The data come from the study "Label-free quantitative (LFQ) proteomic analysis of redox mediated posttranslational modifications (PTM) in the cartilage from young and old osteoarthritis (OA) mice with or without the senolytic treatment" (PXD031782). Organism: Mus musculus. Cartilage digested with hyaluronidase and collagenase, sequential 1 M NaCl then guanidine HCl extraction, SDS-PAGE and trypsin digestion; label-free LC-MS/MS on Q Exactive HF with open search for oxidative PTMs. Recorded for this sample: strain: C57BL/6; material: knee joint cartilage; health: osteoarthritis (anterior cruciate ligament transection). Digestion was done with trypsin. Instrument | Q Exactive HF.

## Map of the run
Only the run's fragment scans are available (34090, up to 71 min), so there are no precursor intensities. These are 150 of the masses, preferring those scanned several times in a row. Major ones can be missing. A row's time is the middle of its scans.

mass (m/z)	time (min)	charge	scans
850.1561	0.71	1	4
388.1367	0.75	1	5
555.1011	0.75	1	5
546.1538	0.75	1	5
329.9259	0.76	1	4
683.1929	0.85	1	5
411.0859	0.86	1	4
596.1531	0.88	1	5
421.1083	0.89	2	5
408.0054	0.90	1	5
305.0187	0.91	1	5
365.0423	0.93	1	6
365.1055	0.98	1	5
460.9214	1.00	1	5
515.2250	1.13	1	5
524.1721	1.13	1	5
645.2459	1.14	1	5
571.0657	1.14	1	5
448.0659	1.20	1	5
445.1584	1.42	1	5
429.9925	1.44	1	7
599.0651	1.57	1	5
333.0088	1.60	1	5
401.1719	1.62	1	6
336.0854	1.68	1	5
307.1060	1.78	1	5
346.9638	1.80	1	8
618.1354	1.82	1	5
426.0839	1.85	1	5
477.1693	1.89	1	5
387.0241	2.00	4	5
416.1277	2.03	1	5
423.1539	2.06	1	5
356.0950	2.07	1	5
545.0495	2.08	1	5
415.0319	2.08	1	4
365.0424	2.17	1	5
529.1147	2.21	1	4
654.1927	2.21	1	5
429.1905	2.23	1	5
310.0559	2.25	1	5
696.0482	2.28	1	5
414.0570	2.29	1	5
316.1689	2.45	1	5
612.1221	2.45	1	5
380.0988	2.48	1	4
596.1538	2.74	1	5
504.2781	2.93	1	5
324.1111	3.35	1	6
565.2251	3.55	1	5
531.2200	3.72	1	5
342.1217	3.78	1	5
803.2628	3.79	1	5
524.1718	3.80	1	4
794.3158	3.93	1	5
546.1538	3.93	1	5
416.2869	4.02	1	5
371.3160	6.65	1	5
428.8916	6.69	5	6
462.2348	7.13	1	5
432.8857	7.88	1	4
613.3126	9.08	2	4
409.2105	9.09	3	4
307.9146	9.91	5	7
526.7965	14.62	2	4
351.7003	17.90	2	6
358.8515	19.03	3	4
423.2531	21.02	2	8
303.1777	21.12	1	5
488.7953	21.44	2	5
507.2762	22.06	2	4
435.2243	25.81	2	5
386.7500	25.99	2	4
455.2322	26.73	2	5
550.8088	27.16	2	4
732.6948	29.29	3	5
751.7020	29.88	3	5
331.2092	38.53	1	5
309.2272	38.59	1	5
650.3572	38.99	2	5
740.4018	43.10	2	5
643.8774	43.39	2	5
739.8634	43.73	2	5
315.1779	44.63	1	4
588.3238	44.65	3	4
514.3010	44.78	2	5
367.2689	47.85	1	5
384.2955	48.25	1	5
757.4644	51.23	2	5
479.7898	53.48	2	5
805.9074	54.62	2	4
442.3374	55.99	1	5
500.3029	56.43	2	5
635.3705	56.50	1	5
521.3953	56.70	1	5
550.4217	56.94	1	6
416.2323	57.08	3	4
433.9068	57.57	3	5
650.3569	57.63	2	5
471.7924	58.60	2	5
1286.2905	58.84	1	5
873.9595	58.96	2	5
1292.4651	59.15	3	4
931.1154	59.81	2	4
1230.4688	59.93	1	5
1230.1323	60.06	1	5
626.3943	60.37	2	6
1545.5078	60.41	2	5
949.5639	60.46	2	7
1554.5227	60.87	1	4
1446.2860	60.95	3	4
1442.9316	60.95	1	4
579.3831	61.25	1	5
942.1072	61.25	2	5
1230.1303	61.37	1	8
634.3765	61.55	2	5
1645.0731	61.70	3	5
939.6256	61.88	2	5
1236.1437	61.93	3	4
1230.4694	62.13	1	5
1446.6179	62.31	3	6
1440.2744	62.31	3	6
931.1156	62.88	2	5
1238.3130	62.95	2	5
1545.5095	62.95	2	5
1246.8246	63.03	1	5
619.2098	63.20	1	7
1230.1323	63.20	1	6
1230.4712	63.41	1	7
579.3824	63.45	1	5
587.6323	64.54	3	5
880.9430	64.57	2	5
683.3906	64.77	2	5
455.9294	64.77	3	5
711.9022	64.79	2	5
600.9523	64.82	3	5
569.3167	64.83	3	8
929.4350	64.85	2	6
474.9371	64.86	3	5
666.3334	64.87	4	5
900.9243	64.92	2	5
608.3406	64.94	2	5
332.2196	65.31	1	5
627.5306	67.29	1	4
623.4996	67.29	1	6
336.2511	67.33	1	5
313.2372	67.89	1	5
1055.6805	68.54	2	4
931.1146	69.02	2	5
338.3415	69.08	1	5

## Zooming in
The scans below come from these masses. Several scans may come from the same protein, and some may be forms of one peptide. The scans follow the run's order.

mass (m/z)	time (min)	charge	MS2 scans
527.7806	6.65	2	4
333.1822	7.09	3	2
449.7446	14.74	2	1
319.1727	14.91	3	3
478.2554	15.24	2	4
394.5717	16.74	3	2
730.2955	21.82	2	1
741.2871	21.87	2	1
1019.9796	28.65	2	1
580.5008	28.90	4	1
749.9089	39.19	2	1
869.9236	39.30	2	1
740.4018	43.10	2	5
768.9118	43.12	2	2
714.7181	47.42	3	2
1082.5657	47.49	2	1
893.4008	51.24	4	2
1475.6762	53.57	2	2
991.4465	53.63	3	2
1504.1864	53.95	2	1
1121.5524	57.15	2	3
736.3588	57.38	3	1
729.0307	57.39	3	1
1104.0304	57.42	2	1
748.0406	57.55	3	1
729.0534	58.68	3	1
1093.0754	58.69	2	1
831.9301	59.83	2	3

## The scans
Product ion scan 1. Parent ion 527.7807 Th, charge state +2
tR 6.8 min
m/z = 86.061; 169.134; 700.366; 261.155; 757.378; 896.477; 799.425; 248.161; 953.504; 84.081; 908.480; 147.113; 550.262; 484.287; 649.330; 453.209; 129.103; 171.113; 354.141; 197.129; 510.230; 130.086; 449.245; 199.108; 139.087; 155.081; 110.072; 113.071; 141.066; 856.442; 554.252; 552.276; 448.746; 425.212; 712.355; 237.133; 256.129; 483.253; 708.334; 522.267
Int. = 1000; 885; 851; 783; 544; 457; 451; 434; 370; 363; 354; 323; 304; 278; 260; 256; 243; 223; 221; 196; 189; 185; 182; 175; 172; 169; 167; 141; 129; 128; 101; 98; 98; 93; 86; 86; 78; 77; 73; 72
Rank 1: not identified

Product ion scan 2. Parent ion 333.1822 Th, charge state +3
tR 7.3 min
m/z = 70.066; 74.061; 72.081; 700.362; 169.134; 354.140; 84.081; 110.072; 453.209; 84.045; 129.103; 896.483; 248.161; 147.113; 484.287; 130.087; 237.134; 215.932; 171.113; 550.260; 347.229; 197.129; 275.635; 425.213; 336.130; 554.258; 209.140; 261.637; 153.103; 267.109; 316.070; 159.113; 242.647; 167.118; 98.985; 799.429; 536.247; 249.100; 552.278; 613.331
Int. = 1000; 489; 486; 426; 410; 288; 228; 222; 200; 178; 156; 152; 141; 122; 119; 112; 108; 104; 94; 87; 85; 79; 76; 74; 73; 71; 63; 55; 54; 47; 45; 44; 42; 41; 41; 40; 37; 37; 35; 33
Rank 1: TPVSEHVTK
Reliability: 99%
Protein: Albumin (Alb, P07724)
Marked peaks:
70.066 imm. P
72.081 imm. V
74.061 y1^2+
84.045 imm. E-H2O
84.081 imm. K-NH3
110.072 imm. H
129.103 y1-H2O
130.087 y1-NH3
147.113 y1
169.134 PV-CO internal
171.113 a2
197.129 PV internal
209.140 HV-CO internal
237.134 HV internal
242.647 y4^2+
248.161 y2
249.100 EH-H2O internal
267.109 EH internal
336.130 SEH-H2O internal
347.229 y3
354.140 SEH internal
453.209 VSEH internal
484.287 y4
550.260 PVSEH internal
613.331 y5
700.362 y6
799.429 y7
896.483 y8

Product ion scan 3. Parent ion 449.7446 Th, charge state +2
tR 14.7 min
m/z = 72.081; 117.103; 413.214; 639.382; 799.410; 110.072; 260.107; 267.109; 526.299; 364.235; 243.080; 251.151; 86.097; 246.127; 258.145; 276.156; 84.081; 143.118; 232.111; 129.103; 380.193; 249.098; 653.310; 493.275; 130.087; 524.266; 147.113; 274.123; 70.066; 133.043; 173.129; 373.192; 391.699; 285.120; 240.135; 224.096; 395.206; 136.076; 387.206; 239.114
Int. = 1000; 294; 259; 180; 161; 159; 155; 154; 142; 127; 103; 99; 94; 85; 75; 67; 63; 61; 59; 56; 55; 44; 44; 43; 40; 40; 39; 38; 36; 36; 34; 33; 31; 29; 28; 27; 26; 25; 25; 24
Rank 1: VC(+57.02)LLHEK
Reliability: 99%
Protein: Albumin (Alb, P07724)
Marked peaks:
72.081 imm. V
84.081 imm. K-NH3
86.097 imm. L/I
110.072 imm. H
129.103 y1-H2O
130.087 y1-NH3
133.043 imm. C(cam)
147.113 y1
232.111 a2
239.114 HE-CO internal
246.127 C(+57.02)L-CO internal
249.098 HE-H2O internal
251.151 LH internal
258.145 y2-H2O
260.107 b2
267.109 HE internal
274.123 C(+57.02)L internal
276.156 y2
364.235 LLH internal
373.192 b3
380.193 LHE internal
387.206 C(+57.02)LL internal
391.699 y6-NH3^2+
395.206 y3-H2O
413.214 y3
493.275 LLHE internal
524.266 C(+57.02)LLH internal
526.299 y4
639.382 y5
799.410 y6

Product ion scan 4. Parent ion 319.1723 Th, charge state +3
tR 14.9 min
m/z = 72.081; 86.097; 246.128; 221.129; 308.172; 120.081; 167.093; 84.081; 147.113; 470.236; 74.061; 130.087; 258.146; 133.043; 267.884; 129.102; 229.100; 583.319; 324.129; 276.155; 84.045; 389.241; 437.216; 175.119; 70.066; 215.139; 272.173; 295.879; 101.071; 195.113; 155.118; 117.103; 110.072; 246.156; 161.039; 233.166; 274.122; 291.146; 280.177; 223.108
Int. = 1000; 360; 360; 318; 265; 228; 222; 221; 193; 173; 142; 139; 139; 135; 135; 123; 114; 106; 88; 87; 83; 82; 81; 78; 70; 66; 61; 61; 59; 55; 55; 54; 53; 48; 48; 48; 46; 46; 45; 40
Rank 1: VC(+57.02)LLH(+57.02)EK
Reliability: 50%
Protein: Albumin (Alb, P07724), if the peptide is right
Marked peaks:
72.081 imm. V
74.061 y1^2+
84.045 imm. E-H2O
84.081 imm. K-NH3
86.097 imm. L/I
110.072 imm. H
129.102 y1-H2O
130.087 y1-NH3
133.043 imm. C(cam)
147.113 y1
195.113 y4^3+
246.128 C(+57.02)L-CO internal
258.146 y2-H2O
274.122 C(+57.02)L internal
276.155 y2
280.177 LH(+57.02)-CO internal
308.172 LH(+57.02) internal
324.129 H(+57.02)E internal
437.216 LH(+57.02)E internal
470.236 y3
583.319 y4

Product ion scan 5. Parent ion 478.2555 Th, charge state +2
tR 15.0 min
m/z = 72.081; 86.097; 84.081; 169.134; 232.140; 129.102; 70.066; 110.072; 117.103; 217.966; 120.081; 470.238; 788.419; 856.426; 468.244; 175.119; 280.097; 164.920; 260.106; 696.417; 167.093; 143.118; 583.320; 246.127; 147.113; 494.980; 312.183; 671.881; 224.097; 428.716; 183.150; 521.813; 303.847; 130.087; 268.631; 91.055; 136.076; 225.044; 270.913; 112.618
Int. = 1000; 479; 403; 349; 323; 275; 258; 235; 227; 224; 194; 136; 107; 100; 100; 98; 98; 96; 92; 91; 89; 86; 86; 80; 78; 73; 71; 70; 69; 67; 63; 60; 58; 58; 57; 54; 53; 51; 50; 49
Relative to scan 3, the neutral mass is about 57.02 Da heavier. Recurring here: scan 3's b2 and y1. Moved by the same mass: that scan's y3 to 470.238, y4 to 583.320, y5 to 696.417, y6 to 856.426.
Rank 1: VC(+57.02)LLH(+57.02)EK
Reliability: 65%
Lower-ranked matches: VC(+57.02)LLHE(+57.02)K (confidence 10%)
Protein: Albumin (Alb, P07724), if the peptide is right
Marked peaks for the first candidate:
72.081 imm. V
84.081 imm. K-NH3
86.097 imm. L/I
110.072 imm. H
129.102 y1-H2O
130.087 y1-NH3
147.113 y1
260.106 b2
428.716 y6^2+
470.238 y3
583.320 y4
696.417 y5
856.426 y6

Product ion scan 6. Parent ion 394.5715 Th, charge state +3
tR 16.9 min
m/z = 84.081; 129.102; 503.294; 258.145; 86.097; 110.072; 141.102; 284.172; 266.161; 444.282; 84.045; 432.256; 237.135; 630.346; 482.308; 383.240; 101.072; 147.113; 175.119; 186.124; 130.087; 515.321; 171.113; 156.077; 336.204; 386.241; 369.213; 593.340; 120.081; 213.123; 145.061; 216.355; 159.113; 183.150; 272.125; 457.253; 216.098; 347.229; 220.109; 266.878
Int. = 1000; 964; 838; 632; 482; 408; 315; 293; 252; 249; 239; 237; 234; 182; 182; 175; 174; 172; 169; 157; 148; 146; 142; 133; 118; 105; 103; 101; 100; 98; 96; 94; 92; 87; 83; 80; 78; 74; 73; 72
Rank 1: (+57.02)-KLSVSQVVHK
Reliability: 85%
Protein: Serine (or cysteine) peptidase inhibitor, clade A, member 3K (Serpina3k, A0A0R4J0I1)
Marked peaks:
84.045 imm. Q-NH3
84.081 imm. K-NH3
86.097 imm. L/I
101.072 imm. Q
110.072 imm. H
129.102 y1-H2O
130.087 y1-NH3
141.102 b2-H2O^2+
147.113 y1
186.124 b1
266.161 y2-H2O
284.172 y2
336.204 VVH internal
369.213 b3-NH3
383.240 y3
386.241 b3
482.308 y4
593.340 y5-NH3

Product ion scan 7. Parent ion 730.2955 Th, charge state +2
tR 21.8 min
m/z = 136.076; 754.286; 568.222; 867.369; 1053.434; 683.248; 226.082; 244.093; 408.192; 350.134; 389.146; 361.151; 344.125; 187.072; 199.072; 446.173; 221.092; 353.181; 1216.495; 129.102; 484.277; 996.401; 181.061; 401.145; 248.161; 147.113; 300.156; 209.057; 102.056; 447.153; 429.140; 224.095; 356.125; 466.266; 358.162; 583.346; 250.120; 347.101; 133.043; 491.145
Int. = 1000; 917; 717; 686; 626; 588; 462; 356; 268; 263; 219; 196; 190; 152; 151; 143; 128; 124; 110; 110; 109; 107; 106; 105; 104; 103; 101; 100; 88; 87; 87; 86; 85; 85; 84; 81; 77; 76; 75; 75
Rank 1: ENYGELADC(+57.02)C(+57.02)TK
Reliability: 99%
Protein: Albumin (Alb, P07724)
Marked peaks:
102.056 a1
129.102 y1-H2O
133.043 imm. C(cam)
136.076 imm. Y
147.113 y1
187.072 GE internal
221.092 YG internal
226.082 b2-H2O
244.093 b2
248.161 y2
300.156 GEL internal
347.101 ADC(+57.02) internal
350.134 YGE internal
389.146 b3-H2O
408.192 y3
447.153 b4-NH3
568.222 y4
683.248 y5
754.286 y6
867.369 y7
1053.434 y9
1216.495 y10

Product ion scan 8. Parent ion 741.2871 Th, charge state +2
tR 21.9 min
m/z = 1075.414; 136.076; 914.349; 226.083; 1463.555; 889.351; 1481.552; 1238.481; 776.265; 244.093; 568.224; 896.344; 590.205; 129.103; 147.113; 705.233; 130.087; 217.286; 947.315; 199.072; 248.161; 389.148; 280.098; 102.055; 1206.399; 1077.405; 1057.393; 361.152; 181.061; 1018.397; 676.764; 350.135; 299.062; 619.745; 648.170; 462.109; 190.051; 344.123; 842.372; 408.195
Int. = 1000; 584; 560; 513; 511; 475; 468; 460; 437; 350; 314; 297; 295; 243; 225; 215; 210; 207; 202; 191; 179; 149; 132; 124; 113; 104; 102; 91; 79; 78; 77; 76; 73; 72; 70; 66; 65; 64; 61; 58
Compared with scan 7, this peptide measures about 21.98 Da heavier. Shared peaks include that scan's b2, y1, y2, y3 and y4. Moved by the same mass: that scan's y5 to 705.233, y6 to 776.265, y7 to 889.351, y9 to 1075.414, y10 to 1238.481.
Rank 1: ENYGELADC(+57.02)C(+57.02)TK and a sodium ion in place of a proton (+21.982 Da), position not fixed by the fragments
Reliability: 90%
Protein: Albumin (Alb, P07724)
Marked peaks:
102.055 a1
129.103 y1-H2O
130.087 y1-NH3
136.076 imm. Y
147.113 y1
226.083 b2-H2O
244.093 b2
248.161 y2
350.135 YGE internal
389.148 b3-H2O
408.195 y3
568.224 y4
619.745 y10^2+
676.764 y11^2+
705.233 y5
776.265 y6
889.351 y7
896.344 b8-H2O
914.349 b8
1018.397 y8
1075.414 y9
1238.481 y10

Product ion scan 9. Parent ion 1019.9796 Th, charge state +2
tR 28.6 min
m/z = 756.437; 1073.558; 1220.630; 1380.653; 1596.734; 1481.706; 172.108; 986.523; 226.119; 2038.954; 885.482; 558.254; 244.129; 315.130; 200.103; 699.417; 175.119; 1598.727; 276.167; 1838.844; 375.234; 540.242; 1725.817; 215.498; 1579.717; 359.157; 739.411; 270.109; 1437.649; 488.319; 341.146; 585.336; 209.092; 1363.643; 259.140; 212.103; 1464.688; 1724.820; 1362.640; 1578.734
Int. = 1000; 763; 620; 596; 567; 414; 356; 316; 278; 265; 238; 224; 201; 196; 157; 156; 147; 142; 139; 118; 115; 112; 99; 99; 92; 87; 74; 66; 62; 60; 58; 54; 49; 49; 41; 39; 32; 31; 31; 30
Rank 1: (+57.02)-AADKDTC(+57.02)FSTEGPNLVTR
Reliability: 75%
Protein: Albumin (Alb, P07724), if the peptide is right
Marked peaks:
172.108 a2
175.119 y1
200.103 b2
212.103 PN internal
244.129 DK internal
259.140 y2-NH3
276.167 y2
315.130 b3
359.157 DKD internal
375.234 y3
488.319 y4
540.242 b5-H2O
558.254 b5
585.336 y5-NH3
699.417 y6
739.411 y7-NH3
756.437 y7
885.482 y8
986.523 y9
1073.558 y10
1220.630 y11
1362.640 y12-H2O
1363.643 y12-NH3
1380.653 y12
1464.688 y13-NH3
1481.706 y13
1578.734 y14-H2O
1579.717 y14-NH3
1596.734 y14
1724.820 y15
2038.954 precursor

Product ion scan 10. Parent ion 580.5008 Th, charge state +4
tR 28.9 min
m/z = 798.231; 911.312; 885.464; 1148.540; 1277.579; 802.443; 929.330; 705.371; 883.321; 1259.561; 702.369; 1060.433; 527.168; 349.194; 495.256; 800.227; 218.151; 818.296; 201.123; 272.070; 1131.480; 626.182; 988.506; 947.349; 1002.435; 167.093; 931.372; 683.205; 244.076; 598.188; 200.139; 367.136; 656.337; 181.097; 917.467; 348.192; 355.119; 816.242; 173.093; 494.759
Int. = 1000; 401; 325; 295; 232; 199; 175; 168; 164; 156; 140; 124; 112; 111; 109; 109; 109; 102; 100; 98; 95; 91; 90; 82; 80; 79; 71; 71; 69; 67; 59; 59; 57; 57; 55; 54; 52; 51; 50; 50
Rank 1: EC(+57.02)C(+57.02)H(+57.02)GDLLEC(+57.02)ADDRAELAK
Reliability: 25%
Lower-ranked matches: (+57.02)-EC(+57.02)C(+57.02)HGDLLEC(+57.02)ADDRAELAK (confidence 10%)
Protein: Albumin (Alb, P07724), if the peptide is right
Marked peaks for the first candidate:
200.139 y2-H2O
201.123 y2-NH3
218.151 y2
272.070 b2-H2O
355.119 C(+57.02)H(+57.02) internal
367.136 H(+57.02)GD internal
494.759 y9^2+
527.168 C(+57.02)H(+57.02)GD internal
626.182 b4-H2O
683.205 b5-H2O
798.231 b6-H2O
802.443 y7
816.242 b6
911.312 b7-H2O
917.467 y8
929.330 b7
988.506 y9
1148.540 y10
1259.561 y11-H2O
1277.579 y11

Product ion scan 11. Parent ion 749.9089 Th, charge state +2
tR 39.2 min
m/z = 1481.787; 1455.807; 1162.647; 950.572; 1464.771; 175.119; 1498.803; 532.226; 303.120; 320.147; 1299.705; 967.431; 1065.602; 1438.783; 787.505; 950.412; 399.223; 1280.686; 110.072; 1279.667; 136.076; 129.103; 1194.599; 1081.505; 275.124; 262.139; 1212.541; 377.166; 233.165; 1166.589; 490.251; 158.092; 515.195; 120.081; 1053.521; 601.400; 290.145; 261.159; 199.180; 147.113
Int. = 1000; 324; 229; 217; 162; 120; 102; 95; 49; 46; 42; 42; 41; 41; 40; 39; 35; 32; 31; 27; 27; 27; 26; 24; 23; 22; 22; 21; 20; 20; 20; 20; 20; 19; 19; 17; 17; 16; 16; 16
Rank 1: (+43.01)-RHPDYSVSLLLR
Reliability: 90%
Protein: Albumin (Alb, P07724)
Marked peaks:
110.072 imm. H
136.076 imm. Y
158.092 y1-NH3
175.119 y1
320.147 b2-NH3
532.226 b4-NH3
601.400 y5
787.505 y7
950.572 y8
967.431 b8-H2O
1065.602 y9
1081.505 b9-NH3
1162.647 y10
1194.599 b10-NH3
1299.705 y11

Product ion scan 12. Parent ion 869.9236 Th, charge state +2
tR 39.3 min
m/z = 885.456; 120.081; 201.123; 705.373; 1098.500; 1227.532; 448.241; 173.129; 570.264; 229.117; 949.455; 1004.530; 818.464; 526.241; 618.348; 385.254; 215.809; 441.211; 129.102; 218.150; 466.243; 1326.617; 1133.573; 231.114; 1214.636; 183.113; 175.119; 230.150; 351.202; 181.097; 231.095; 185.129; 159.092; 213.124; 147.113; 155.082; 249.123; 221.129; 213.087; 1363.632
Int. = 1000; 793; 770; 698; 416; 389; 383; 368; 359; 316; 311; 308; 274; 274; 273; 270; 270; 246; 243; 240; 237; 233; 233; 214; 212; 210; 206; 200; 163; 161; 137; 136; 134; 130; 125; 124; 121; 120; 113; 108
Rank 1: EVFTEQ(+0.98)ADLSGITEAK
Reliability: 99%
Protein: Serine (or cysteine) peptidase inhibitor, clade A, member 3K (Serpina3k, A0A0R4J0I1)
Marked peaks:
120.081 imm. F
129.102 y1-H2O
147.113 y1
201.123 a2
218.150 y2
229.117 b2
448.241 y4
618.348 y6
705.373 y7
818.464 y8
1004.530 y10
1133.573 y11

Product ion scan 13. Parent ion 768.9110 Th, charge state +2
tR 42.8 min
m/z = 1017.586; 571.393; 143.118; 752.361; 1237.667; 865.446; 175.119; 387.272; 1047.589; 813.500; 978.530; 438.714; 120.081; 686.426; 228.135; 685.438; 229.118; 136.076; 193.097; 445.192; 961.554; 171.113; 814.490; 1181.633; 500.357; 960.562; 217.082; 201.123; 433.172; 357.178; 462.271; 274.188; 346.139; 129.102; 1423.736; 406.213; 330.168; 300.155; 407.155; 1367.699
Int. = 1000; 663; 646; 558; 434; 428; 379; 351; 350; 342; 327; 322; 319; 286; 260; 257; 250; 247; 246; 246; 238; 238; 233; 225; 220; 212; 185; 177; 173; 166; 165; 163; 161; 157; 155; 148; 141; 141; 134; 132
Rank 1: (+57.02)-LGEYGFQNAILVR
Reliability: 55%
Lower-ranked matches: LGE(+57.02)YGFQNAILVR (confidence 5%)
Protein: Albumin (Alb, P07724), if the peptide is right
Marked peaks for the first candidate:
120.081 imm. F
136.076 imm. Y
143.118 a1
171.113 b1
175.119 y1
228.135 b2
274.188 y2
357.178 b3
387.272 y3
407.155 GEYG internal
500.357 y4
571.393 y5
685.438 y6
813.500 y7
960.562 y8
1017.586 y9

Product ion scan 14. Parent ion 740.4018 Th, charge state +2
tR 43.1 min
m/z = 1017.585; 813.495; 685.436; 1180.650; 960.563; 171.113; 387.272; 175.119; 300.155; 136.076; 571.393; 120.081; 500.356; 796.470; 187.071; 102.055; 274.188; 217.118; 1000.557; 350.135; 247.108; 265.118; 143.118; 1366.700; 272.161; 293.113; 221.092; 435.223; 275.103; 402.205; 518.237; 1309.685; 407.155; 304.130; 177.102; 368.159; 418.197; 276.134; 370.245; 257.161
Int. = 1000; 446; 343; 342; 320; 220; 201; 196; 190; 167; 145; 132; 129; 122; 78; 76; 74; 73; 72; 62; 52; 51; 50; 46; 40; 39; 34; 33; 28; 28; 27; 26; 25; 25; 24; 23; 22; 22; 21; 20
Rank 1: LGEYGFQNAILVR
Reliability: 90%
Lower-ranked matches: LGEYGFQNALIVR (confidence 5%)
Protein: Albumin (Alb, P07724)
Marked peaks for the first candidate:
102.055 imm. E
120.081 imm. F
136.076 imm. Y
143.118 a2
171.113 b2
175.119 y1
187.071 GE internal
221.092 YG internal
257.161 y2-NH3
265.118 EY-CO internal
272.161 a3
274.188 y2
275.103 EY-H2O internal
276.134 FQ internal
293.113 EY internal
300.155 b3
350.135 GEY internal
368.159 YGF internal
370.245 y3-NH3
387.272 y3
407.155 GEYG internal
500.356 y4
571.393 y5
685.436 y6
796.470 y7-NH3
813.495 y7
960.563 y8
1000.557 y9-NH3
1017.585 y9
1180.650 y10
1309.685 y11

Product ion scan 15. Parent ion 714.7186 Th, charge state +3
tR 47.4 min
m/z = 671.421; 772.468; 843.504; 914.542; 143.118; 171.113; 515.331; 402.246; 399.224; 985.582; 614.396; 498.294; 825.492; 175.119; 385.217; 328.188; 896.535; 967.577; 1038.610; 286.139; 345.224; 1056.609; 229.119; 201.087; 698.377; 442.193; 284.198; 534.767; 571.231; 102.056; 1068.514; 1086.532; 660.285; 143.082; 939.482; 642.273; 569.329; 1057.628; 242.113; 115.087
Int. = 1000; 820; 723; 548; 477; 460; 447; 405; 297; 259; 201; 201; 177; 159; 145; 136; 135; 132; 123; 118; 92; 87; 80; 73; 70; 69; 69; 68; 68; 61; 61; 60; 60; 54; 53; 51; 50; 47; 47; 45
Rank 1: AVLDVAETGTEAAAATGVIGGIR
Reliability: 99%
Protein: Serine (or cysteine) peptidase inhibitor, clade A, member 3K (Serpina3k, A0A0R4J0I1)
Marked peaks:
102.056 imm. E
115.087 AA-CO internal
143.082 AA internal
143.118 a2
171.113 b2
175.119 y1
201.087 AE internal
229.119 LD internal
284.198 b3
286.139 DVA internal
328.188 VLD internal
345.224 y3
385.217 y4-NH3
399.224 b4
402.246 y4
498.294 b5
515.331 y5
569.329 b6
614.396 y6
671.421 y7
698.377 b7
772.468 y8
825.492 y9-H2O
843.504 y9
896.535 y10-H2O
914.542 y10
939.482 b10-H2O
967.577 y11-H2O
985.582 y11
1038.610 y12-H2O
1056.609 y12
1068.514 b11-H2O
1086.532 b11

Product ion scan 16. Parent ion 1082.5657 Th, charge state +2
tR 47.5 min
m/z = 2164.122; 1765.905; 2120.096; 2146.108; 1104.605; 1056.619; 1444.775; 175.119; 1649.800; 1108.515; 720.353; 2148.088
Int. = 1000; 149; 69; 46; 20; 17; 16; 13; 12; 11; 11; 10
Rank 1: AVLDVAETGTEAAAATGVIGGIR plus a sodium ion in place of a proton (+21.982 Da), site not determined
Reliability: 40%
Protein: Serine (or cysteine) peptidase inhibitor, clade A, member 3K (Serpina3k, A0A0R4J0I1), if the peptide is right
Marked peaks:
175.119 y1
720.353 b7
1056.619 y12
1108.515 b11
1444.775 y16
1649.800 b18
1765.905 y19
2164.122 precursor

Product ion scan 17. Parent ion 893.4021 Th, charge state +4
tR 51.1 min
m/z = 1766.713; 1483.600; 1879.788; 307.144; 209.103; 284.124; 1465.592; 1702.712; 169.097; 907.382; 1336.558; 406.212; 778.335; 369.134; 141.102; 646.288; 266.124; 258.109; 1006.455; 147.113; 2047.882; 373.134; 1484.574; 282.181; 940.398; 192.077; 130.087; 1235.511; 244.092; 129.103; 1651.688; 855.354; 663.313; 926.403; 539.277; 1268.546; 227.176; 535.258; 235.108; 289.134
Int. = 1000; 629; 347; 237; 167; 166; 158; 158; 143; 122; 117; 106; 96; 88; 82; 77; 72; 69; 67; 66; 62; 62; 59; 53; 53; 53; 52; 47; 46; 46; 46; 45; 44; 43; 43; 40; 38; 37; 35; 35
Rank 1: AHC(+57.02)LSEVEH(+57.02)DTM(+15.99)PADLPAIAADFVEDQEVC(+57.02)K
Reliability: 65%
Lower-ranked matches: AHC(+57.02)LSEVEHD(+57.02)TM(+15.99)PADLPAIAADFVEDQEVC(+57.02)K (confidence 5%)
Protein: Albumin (Alb, P07724), if the peptide is right
Marked peaks for the first candidate:
129.103 y1-H2O
130.087 y1-NH3
141.102 PA-CO internal
147.113 y1
169.097 PA internal
209.103 b2
244.092 DQ internal
258.109 QE internal
282.181 LPA internal
284.124 PAD internal
289.134 y2-H2O
307.144 y2
369.134 b3
373.134 EDQ internal
406.212 y3
535.258 y4
646.288 y5-NH3
663.313 y5
778.335 y6
907.382 y7
926.403 b8
940.398 b16^2+
1006.455 y8
1235.511 b10
1268.546 y10
1336.558 b11
1465.592 b12-H2O
1483.600 b12
1651.688 b14
1702.712 b15-CH4SO
1766.713 b15
1879.788 b16
2047.882 b18

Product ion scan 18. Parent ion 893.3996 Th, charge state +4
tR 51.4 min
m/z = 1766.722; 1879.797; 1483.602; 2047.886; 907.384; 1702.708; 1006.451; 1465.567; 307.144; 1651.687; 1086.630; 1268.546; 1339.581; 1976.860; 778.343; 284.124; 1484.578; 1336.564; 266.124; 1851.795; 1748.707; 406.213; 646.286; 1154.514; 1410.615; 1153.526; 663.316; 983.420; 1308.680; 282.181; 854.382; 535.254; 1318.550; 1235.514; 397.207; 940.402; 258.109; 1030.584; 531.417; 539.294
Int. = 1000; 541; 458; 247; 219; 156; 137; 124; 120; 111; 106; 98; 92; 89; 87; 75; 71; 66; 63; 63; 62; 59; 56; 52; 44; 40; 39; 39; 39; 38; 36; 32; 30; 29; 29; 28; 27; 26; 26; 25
Rank 1: (+57.02)-AHC(+57.02)LSEVEHDTM(+15.99)PADLPAIAADFVEDQEVC(+57.02)K
Reliability: 70%
Lower-ranked matches: AH(+57.02)C(+57.02)LSEVEHDTM(+15.99)PADLPAIAADFVEDQEVC(+57.02)K (confidence 5%)
Protein: Albumin (Alb, P07724), if the peptide is right
Marked peaks for the first candidate:
258.109 QE internal
266.124 b2
282.181 LPA internal
284.124 PAD internal
307.144 y2
397.207 PADL internal
406.213 y3
535.254 y4
646.286 y5-NH3
663.316 y5
778.343 y6
854.382 b7
907.384 y7
940.402 b16^2+
983.420 b8
1006.451 y8
1153.526 y9
1235.514 b10
1268.546 y10
1318.550 b11-H2O
1336.564 b11
1339.581 y11
1410.615 y12
1465.567 b12-H2O
1483.602 b12
1651.687 b14
1702.708 b15-CH4SO
1748.707 b15-H2O
1766.722 b15
1851.795 a16
1879.797 b16
1976.860 b17
2047.886 b18

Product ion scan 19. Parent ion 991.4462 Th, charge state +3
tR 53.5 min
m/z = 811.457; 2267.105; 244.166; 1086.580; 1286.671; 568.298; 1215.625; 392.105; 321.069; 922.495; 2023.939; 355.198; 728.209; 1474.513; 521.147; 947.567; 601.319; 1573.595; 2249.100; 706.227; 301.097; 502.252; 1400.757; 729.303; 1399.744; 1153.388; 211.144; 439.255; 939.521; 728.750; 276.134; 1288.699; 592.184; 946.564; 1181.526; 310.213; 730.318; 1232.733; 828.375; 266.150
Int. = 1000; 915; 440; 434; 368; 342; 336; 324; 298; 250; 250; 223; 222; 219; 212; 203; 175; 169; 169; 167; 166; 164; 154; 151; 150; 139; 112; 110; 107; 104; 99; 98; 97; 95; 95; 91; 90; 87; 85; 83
Rank 1: no peptide assigned

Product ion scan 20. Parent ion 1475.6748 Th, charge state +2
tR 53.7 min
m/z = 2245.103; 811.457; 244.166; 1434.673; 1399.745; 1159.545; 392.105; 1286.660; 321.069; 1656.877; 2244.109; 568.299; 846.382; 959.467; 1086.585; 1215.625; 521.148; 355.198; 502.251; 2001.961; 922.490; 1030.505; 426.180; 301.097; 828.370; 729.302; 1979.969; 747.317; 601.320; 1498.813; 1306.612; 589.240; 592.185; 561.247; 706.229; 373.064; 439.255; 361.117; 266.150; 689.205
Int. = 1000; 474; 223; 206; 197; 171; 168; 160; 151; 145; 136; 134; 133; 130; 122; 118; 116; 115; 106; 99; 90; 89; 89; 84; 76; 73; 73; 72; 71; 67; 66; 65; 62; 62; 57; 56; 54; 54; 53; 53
Rank 1: C(+57.02)C(+57.02)AEANPPAC(+57.02)YGTVLAEFQPLVEEPK
Reliability: 99%
Protein: Albumin (Alb, P07724)
Marked peaks:
244.166 y2
266.150 PPA internal
321.069 b2
355.198 y3-H2O
361.117 C(+57.02)AE internal
392.105 b3
426.180 PPAC(+57.02) internal
439.255 PLVE internal
502.251 y4
521.148 b4
568.299 PLVEE internal
589.240 PPAC(+57.02)Y internal
592.185 b5
601.320 y5
689.205 b6-NH3
706.229 b6
811.457 y7
922.490 y8-NH3
1086.585 y9
1215.625 y10
1286.660 y11
1399.745 y12
1498.813 y13
1656.877 y15
1979.969 y17
2245.103 y20

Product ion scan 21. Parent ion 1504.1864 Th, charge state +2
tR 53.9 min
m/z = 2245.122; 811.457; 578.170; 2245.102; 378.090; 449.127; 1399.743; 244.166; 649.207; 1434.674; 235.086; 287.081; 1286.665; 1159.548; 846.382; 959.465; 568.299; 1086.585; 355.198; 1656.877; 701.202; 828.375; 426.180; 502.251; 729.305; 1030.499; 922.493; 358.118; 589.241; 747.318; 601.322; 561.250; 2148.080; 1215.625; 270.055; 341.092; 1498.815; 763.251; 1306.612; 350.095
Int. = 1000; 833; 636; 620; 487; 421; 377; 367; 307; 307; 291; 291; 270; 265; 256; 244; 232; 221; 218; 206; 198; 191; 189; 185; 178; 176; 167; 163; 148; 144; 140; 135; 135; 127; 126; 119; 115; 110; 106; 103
Against scan 20, the neutral mass is about 57.02 Da heavier. Recurring here: that scan's y7, y9, y10, y11, y12, y13, y15 and y20. Shifted by that mass: that scan's b2 to 378.090, b3 to 449.127, b4 to 578.170, b5 to 649.207, b6 to 763.251.
Rank 1: (+57.02)-C(+57.02)C(+57.02)AEANPPAC(+57.02)YGTVLAEFQPLVEEPK
Reliability: 90%
Protein: Albumin (Alb, P07724)
Marked peaks:
244.166 y2
350.095 a2
355.198 y3-H2O
378.090 b2
426.180 PPAC(+57.02) internal
449.127 b3
502.251 y4
568.299 PLVEE internal
578.170 b4
589.241 PPAC(+57.02)Y internal
601.322 y5
649.207 b5
763.251 b6
811.457 y7
922.493 y8-NH3
1086.585 y9
1215.625 y10
1286.665 y11
1399.743 y12
1498.815 y13
1656.877 y15
2148.080 y19
2245.122 y20

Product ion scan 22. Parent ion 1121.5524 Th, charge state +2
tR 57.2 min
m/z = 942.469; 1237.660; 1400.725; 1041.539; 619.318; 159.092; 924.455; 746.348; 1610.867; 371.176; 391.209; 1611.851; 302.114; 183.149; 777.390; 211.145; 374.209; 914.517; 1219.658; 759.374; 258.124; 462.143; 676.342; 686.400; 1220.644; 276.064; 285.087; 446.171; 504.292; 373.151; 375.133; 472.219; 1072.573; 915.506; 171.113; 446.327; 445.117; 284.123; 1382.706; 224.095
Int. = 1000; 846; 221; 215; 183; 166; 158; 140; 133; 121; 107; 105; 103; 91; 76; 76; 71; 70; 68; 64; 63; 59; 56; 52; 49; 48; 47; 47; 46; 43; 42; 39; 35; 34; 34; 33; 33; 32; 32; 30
Rank 1: VAWDC(+57.02)PIYPVVPVH(+57.02)LDGTF
Reliability: 35%
Protein: Ear6 protein (Ear6, Q923L7), if the peptide is right
Marked peaks:
159.092 imm. W
171.113 b2
183.149 PI-CO internal
211.145 PI internal
258.124 AW internal
276.064 DC(+57.02) internal
302.114 WD internal
371.176 C(+57.02)PI internal
373.151 AWD internal
374.209 PIY internal
391.209 PVH(+57.02) internal
462.143 WDC(+57.02) internal
472.219 b4
504.292 PVH(+57.02)L internal
619.318 PVH(+57.02)LD internal
676.342 PVH(+57.02)LDG internal
686.400 PVVPVH(+57.02) internal
746.348 y6
924.455 y8-H2O
942.469 y8
1041.539 y9
1219.658 y11-H2O
1237.660 y11
1382.706 y12-H2O
1400.725 y12
1610.867 y14

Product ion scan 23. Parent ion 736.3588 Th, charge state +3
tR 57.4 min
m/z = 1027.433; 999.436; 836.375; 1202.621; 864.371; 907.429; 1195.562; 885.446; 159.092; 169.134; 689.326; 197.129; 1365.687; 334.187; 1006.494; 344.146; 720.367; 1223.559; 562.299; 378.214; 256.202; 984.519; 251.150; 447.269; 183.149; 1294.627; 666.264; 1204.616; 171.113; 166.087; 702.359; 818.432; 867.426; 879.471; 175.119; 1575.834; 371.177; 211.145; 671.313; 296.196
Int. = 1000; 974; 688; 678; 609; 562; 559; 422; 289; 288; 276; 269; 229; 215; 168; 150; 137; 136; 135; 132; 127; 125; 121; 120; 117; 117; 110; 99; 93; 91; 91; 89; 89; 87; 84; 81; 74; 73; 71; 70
Rank 1: no confident match

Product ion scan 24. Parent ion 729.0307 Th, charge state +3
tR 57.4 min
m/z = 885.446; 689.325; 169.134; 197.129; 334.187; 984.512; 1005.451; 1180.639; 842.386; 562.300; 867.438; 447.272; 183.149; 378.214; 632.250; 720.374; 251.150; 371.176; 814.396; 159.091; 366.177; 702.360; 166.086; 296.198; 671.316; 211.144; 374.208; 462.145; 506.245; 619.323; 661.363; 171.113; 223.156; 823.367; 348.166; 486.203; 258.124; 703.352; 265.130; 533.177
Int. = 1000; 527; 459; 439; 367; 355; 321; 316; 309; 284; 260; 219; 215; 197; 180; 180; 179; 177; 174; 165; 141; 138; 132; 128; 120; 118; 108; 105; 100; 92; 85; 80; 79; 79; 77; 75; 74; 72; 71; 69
Rank 1: VAWDC(+57.02)PIYPVVPVHLDGTF
Reliability: 90%
Protein: Ear6 protein (Ear6, Q923L7)
Marked peaks:
159.091 imm. W
166.086 y1
169.134 PV-CO internal
171.113 b2
183.149 PI-CO internal
197.129 PV internal
211.144 PI internal
223.156 HL-CO internal
251.150 HL internal
258.124 AW internal
296.198 PVV internal
334.187 PVH internal
366.177 HLD internal
371.176 C(+57.02)PI internal
374.208 PIY internal
447.272 PVHL internal
462.145 WDC(+57.02) internal
486.203 DC(+57.02)PI internal
533.177 AWDC(+57.02) internal
562.300 PVHLD internal
619.323 PVHLDG internal
632.250 b5
671.316 y6-H2O
689.325 y6
814.396 a7
842.386 b7
867.438 y8-H2O
885.446 y8
984.512 y9
1005.451 b8
1180.639 y11

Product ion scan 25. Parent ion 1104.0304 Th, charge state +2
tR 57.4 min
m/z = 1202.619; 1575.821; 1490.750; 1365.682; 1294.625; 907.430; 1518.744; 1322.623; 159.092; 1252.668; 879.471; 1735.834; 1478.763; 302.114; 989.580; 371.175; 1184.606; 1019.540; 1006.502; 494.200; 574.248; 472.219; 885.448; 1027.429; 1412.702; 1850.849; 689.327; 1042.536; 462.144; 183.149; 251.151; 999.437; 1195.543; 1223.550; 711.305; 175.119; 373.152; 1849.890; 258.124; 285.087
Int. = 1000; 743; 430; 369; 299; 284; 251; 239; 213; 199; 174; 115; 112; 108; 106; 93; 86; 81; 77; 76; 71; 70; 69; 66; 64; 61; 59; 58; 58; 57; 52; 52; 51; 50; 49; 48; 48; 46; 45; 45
Rank 1: no confident match

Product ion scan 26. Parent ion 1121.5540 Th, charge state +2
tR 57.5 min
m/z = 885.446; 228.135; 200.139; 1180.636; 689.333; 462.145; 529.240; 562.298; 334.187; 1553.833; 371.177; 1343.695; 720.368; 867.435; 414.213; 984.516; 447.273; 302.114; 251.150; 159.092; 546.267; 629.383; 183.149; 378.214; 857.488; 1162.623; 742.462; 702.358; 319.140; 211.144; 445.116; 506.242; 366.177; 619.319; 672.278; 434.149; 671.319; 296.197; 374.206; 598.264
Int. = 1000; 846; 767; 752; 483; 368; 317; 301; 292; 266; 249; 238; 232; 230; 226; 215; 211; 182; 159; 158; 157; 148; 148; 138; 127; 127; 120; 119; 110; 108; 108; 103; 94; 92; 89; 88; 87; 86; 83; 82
Relative to scan 24, this peptide measures about 57.02 Da heavier. Shared peaks include scan 24's y8, y9 and y11. Shifted by that mass: that scan's b2 to 228.135.
Rank 1: (+57.02)-VAWDC(+57.02)PIYPVVPVHLDGTF
Reliability: 70%
Protein: Ear6 protein (Ear6, Q923L7), if the peptide is right
Marked peaks:
159.092 imm. W
183.149 PI-CO internal
200.139 a2
211.144 PI internal
228.135 b2
251.150 HL internal
296.197 PVV internal
302.114 WD internal
334.187 PVH internal
366.177 HLD internal
371.177 C(+57.02)PI internal
374.206 PIY internal
414.213 b3
447.273 PVHL internal
462.145 WDC(+57.02) internal
529.240 b4
562.298 PVHLD internal
619.319 PVHLDG internal
671.319 y6-H2O
867.435 y8-H2O
885.446 y8
984.516 y9
1162.623 y11-H2O
1180.636 y11
1343.695 y12
1553.833 y14

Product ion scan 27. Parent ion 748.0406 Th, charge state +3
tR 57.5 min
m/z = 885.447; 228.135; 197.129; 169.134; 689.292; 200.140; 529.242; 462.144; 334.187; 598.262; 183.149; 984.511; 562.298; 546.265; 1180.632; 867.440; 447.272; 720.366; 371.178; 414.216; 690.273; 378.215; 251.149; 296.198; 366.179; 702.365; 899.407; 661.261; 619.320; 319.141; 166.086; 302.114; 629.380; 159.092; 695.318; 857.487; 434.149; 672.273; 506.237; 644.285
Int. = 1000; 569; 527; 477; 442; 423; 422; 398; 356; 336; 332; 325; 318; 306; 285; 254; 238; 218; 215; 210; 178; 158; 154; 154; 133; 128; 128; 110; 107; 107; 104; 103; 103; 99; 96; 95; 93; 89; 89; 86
Rank 1: (+57.02)-VAWDC(+57.02)PIYPVVPVHLDGTF
Reliability: 40%
Protein: Ear6 protein (Ear6, Q923L7), if the peptide is right
Marked peaks:
159.092 imm. W
166.086 y1
200.140 a2
228.135 b2
296.198 PVV internal
334.187 PVH internal
366.179 HLD internal
371.178 C(+57.02)PI internal
414.216 b3
447.272 PVHL internal
462.144 WDC(+57.02) internal
529.242 b4
562.298 PVHLD internal
619.320 PVHLDG internal
629.380 PVVPVH internal
867.440 y8-H2O
885.447 y8
899.407 b7
984.511 y9
1180.632 y11

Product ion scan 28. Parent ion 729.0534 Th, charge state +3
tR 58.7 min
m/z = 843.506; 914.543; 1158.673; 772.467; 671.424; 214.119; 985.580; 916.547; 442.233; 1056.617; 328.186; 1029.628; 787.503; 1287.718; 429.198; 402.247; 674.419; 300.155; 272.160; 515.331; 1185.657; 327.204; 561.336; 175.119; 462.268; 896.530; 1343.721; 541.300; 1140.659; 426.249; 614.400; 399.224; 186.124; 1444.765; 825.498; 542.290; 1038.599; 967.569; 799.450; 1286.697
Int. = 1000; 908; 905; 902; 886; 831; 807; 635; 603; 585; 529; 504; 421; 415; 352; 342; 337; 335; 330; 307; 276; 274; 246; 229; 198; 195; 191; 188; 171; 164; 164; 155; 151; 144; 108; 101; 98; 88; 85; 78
Against scan 15, this peptide measures about 43.00 Da heavier. The peaks in common include scan 15's y5, y6, y7, y8, y9, y10, y11 and y12. Moved by the same mass: scan 15's b2 to 214.119, b3 to 327.204, b4 to 442.233, b5 to 541.300.
Rank 1: (+43.01)-AVLDVAETGTEAAAATGVIGGIR
Reliability: 80%
Protein: Serine (or cysteine) peptidase inhibitor, clade A, member 3K (Serpina3k, A0A0R4J0I1), if the peptide is right
Marked peaks:
175.119 y1
186.124 a2
214.119 b2
300.155 VAE internal
327.204 b3
328.186 VLD internal
399.224 LDVA internal
402.247 y4
442.233 b4
515.331 y5
541.300 b5
614.400 y6
671.424 y7
772.467 y8
825.498 y9-H2O
843.506 y9
896.530 y10-H2O
914.543 y10
967.569 y11-H2O
985.580 y11
1038.599 y12-H2O
1056.617 y12
1185.657 y13
1286.697 y14
1343.721 y15
1444.765 y16

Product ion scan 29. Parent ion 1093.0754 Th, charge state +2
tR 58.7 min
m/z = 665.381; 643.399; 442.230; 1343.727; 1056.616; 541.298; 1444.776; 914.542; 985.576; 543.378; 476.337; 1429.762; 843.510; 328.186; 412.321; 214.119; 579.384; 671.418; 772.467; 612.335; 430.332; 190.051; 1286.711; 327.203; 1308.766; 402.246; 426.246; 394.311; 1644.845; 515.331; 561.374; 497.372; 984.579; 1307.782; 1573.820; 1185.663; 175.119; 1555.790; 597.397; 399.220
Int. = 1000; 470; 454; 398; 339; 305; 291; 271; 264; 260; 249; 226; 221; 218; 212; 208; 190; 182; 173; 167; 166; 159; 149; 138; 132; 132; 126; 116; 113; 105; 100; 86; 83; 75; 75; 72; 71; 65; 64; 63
Compared with scan 15, the neutral mass is about 43.00 Da heavier. Recurring here: that scan's y4, y5, y7, y8, y9, y10, y11 and y12. Moved by the same mass: that scan's b2 to 214.119, b3 to 327.203, b4 to 442.230, b5 to 541.298, b6 to 612.335.
Rank 1: (+43.01)-AVLDVAETGTEAAAATGVIGGIR
Reliability: 90%
Protein: Serine (or cysteine) peptidase inhibitor, clade A, member 3K (Serpina3k, A0A0R4J0I1)
Marked peaks:
175.119 y1
214.119 b2
327.203 b3
328.186 VLD internal
402.246 y4
442.230 b4
515.331 y5
541.298 b5
612.335 b6
671.418 y7
772.467 y8
843.510 y9
914.542 y10
985.576 y11
1056.616 y12
1185.663 y13
1286.711 y14
1343.727 y15
1444.776 y16
1573.820 y17
1644.845 y18

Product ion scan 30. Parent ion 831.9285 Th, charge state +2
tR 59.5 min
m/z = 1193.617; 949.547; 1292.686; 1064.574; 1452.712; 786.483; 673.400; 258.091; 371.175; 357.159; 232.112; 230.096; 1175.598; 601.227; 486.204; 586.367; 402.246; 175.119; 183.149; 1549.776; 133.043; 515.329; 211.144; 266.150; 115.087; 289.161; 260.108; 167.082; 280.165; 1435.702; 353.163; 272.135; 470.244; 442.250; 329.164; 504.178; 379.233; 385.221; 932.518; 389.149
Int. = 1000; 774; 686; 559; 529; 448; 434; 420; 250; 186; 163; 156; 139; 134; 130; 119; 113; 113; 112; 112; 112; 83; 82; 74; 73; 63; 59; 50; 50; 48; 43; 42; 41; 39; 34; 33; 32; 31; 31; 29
Rank 1: LPC(+57.02)VEDYLSAILNR
Reliability: 99%
Protein: Albumin (Alb, P07724)
Marked peaks:
133.043 imm. C(cam)
175.119 y1
183.149 a2
211.144 b2
230.096 PC(+57.02)-CO internal
232.112 C(+57.02)V-CO internal
258.091 PC(+57.02) internal
260.108 C(+57.02)V internal
272.135 y2-NH3
289.161 y2
353.163 b3-H2O
357.159 PC(+57.02)V internal
371.175 b3
385.221 y3-NH3
389.149 C(+57.02)VE internal
402.246 y3
442.250 a4
470.244 b4
486.204 PC(+57.02)VE internal
504.178 C(+57.02)VED internal
515.329 y4
586.367 y5
601.227 PC(+57.02)VED internal
673.400 y6
786.483 y7
932.518 y8-NH3
949.547 y8
1064.574 y9
1175.598 y10-H2O
1193.617 y10
1292.686 y11
1435.702 y12-NH3
1452.712 y12
1549.776 y13

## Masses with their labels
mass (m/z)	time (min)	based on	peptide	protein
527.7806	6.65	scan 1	unassigned	-
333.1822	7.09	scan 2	TPVSEHVTK	Alb
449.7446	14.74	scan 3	VC(+57.02)LLHEK	Alb
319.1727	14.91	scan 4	VC(+57.02)LLH(+57.02)EK (only a guess)	Alb, if the peptide is right
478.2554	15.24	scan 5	VC(+57.02)LLH(+57.02)EK (uncertain)	Alb, if the peptide is right
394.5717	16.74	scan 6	(+57.02)-KLSVSQVVHK	Serpina3k
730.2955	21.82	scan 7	ENYGELADC(+57.02)C(+57.02)TK	Alb
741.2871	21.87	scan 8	ENYGELADC(+57.02)C(+57.02)TK, carrying a sodium ion in place of a proton (+21.982 Da) at an undetermined site	Alb
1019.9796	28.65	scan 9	(+57.02)-AADKDTC(+57.02)FSTEGPNLVTR (uncertain)	Alb, if the peptide is right
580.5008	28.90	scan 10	EC(+57.02)C(+57.02)H(+57.02)GDLLEC(+57.02)ADDRAELAK (only a guess)	Alb, if the peptide is right
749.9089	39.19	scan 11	(+43.01)-RHPDYSVSLLLR	Alb
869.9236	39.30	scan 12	EVFTEQ(+0.98)ADLSGITEAK	Serpina3k
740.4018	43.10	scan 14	LGEYGFQNAILVR	Alb
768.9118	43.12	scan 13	(+57.02)-LGEYGFQNAILVR (uncertain)	Alb, if the peptide is right
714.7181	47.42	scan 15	AVLDVAETGTEAAAATGVIGGIR	Serpina3k
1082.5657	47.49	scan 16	AVLDVAETGTEAAAATGVIGGIR, carrying a sodium ion in place of a proton (+21.982 Da) at an undetermined site (only a guess)	Serpina3k, if the peptide is right
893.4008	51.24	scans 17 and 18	(+57.02)-AHC(+57.02)LSEVEHDTM(+15.99)PADLPAIAADFVEDQEVC(+57.02)K (uncertain)	Alb, if the peptide is right
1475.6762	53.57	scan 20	C(+57.02)C(+57.02)AEANPPAC(+57.02)YGTVLAEFQPLVEEPK	Alb
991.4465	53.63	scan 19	unassigned	-
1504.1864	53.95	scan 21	(+57.02)-C(+57.02)C(+57.02)AEANPPAC(+57.02)YGTVLAEFQPLVEEPK	Alb
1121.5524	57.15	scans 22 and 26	(+57.02)-VAWDC(+57.02)PIYPVVPVHLDGTF (uncertain)	Ear6, if the peptide is right
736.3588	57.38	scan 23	unassigned	-
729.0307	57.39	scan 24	VAWDC(+57.02)PIYPVVPVHLDGTF	Ear6
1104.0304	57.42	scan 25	unassigned	-
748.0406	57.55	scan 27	(+57.02)-VAWDC(+57.02)PIYPVVPVHLDGTF (only a guess)	Ear6, if the peptide is right
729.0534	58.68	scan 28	(+43.01)-AVLDVAETGTEAAAATGVIGGIR (uncertain)	Serpina3k, if the peptide is right
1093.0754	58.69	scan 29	(+43.01)-AVLDVAETGTEAAAATGVIGGIR	Serpina3k
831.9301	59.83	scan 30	LPC(+57.02)VEDYLSAILNR	Alb

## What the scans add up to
- Scans 2, 3, 7, 8, 11, 14, 20, 21 and 30: 7 peptides of Albumin (Alb, P07724). These scans cover residues 106-117, 361-372, 384-409, 422-434 and 470-499 of its 608 residues. Scans 4, 5, 9, 10, 13, 17 and 18 may belong here too.
- Scans 6, 12, 15 and 29: 3 peptides of Serine (or cysteine) peptidase inhibitor, clade A, member 3K (Serpina3k, A0A0R4J0I1). These scans cover residues 335-383 of its 418 residues. Scans 16 and 28 may belong here too.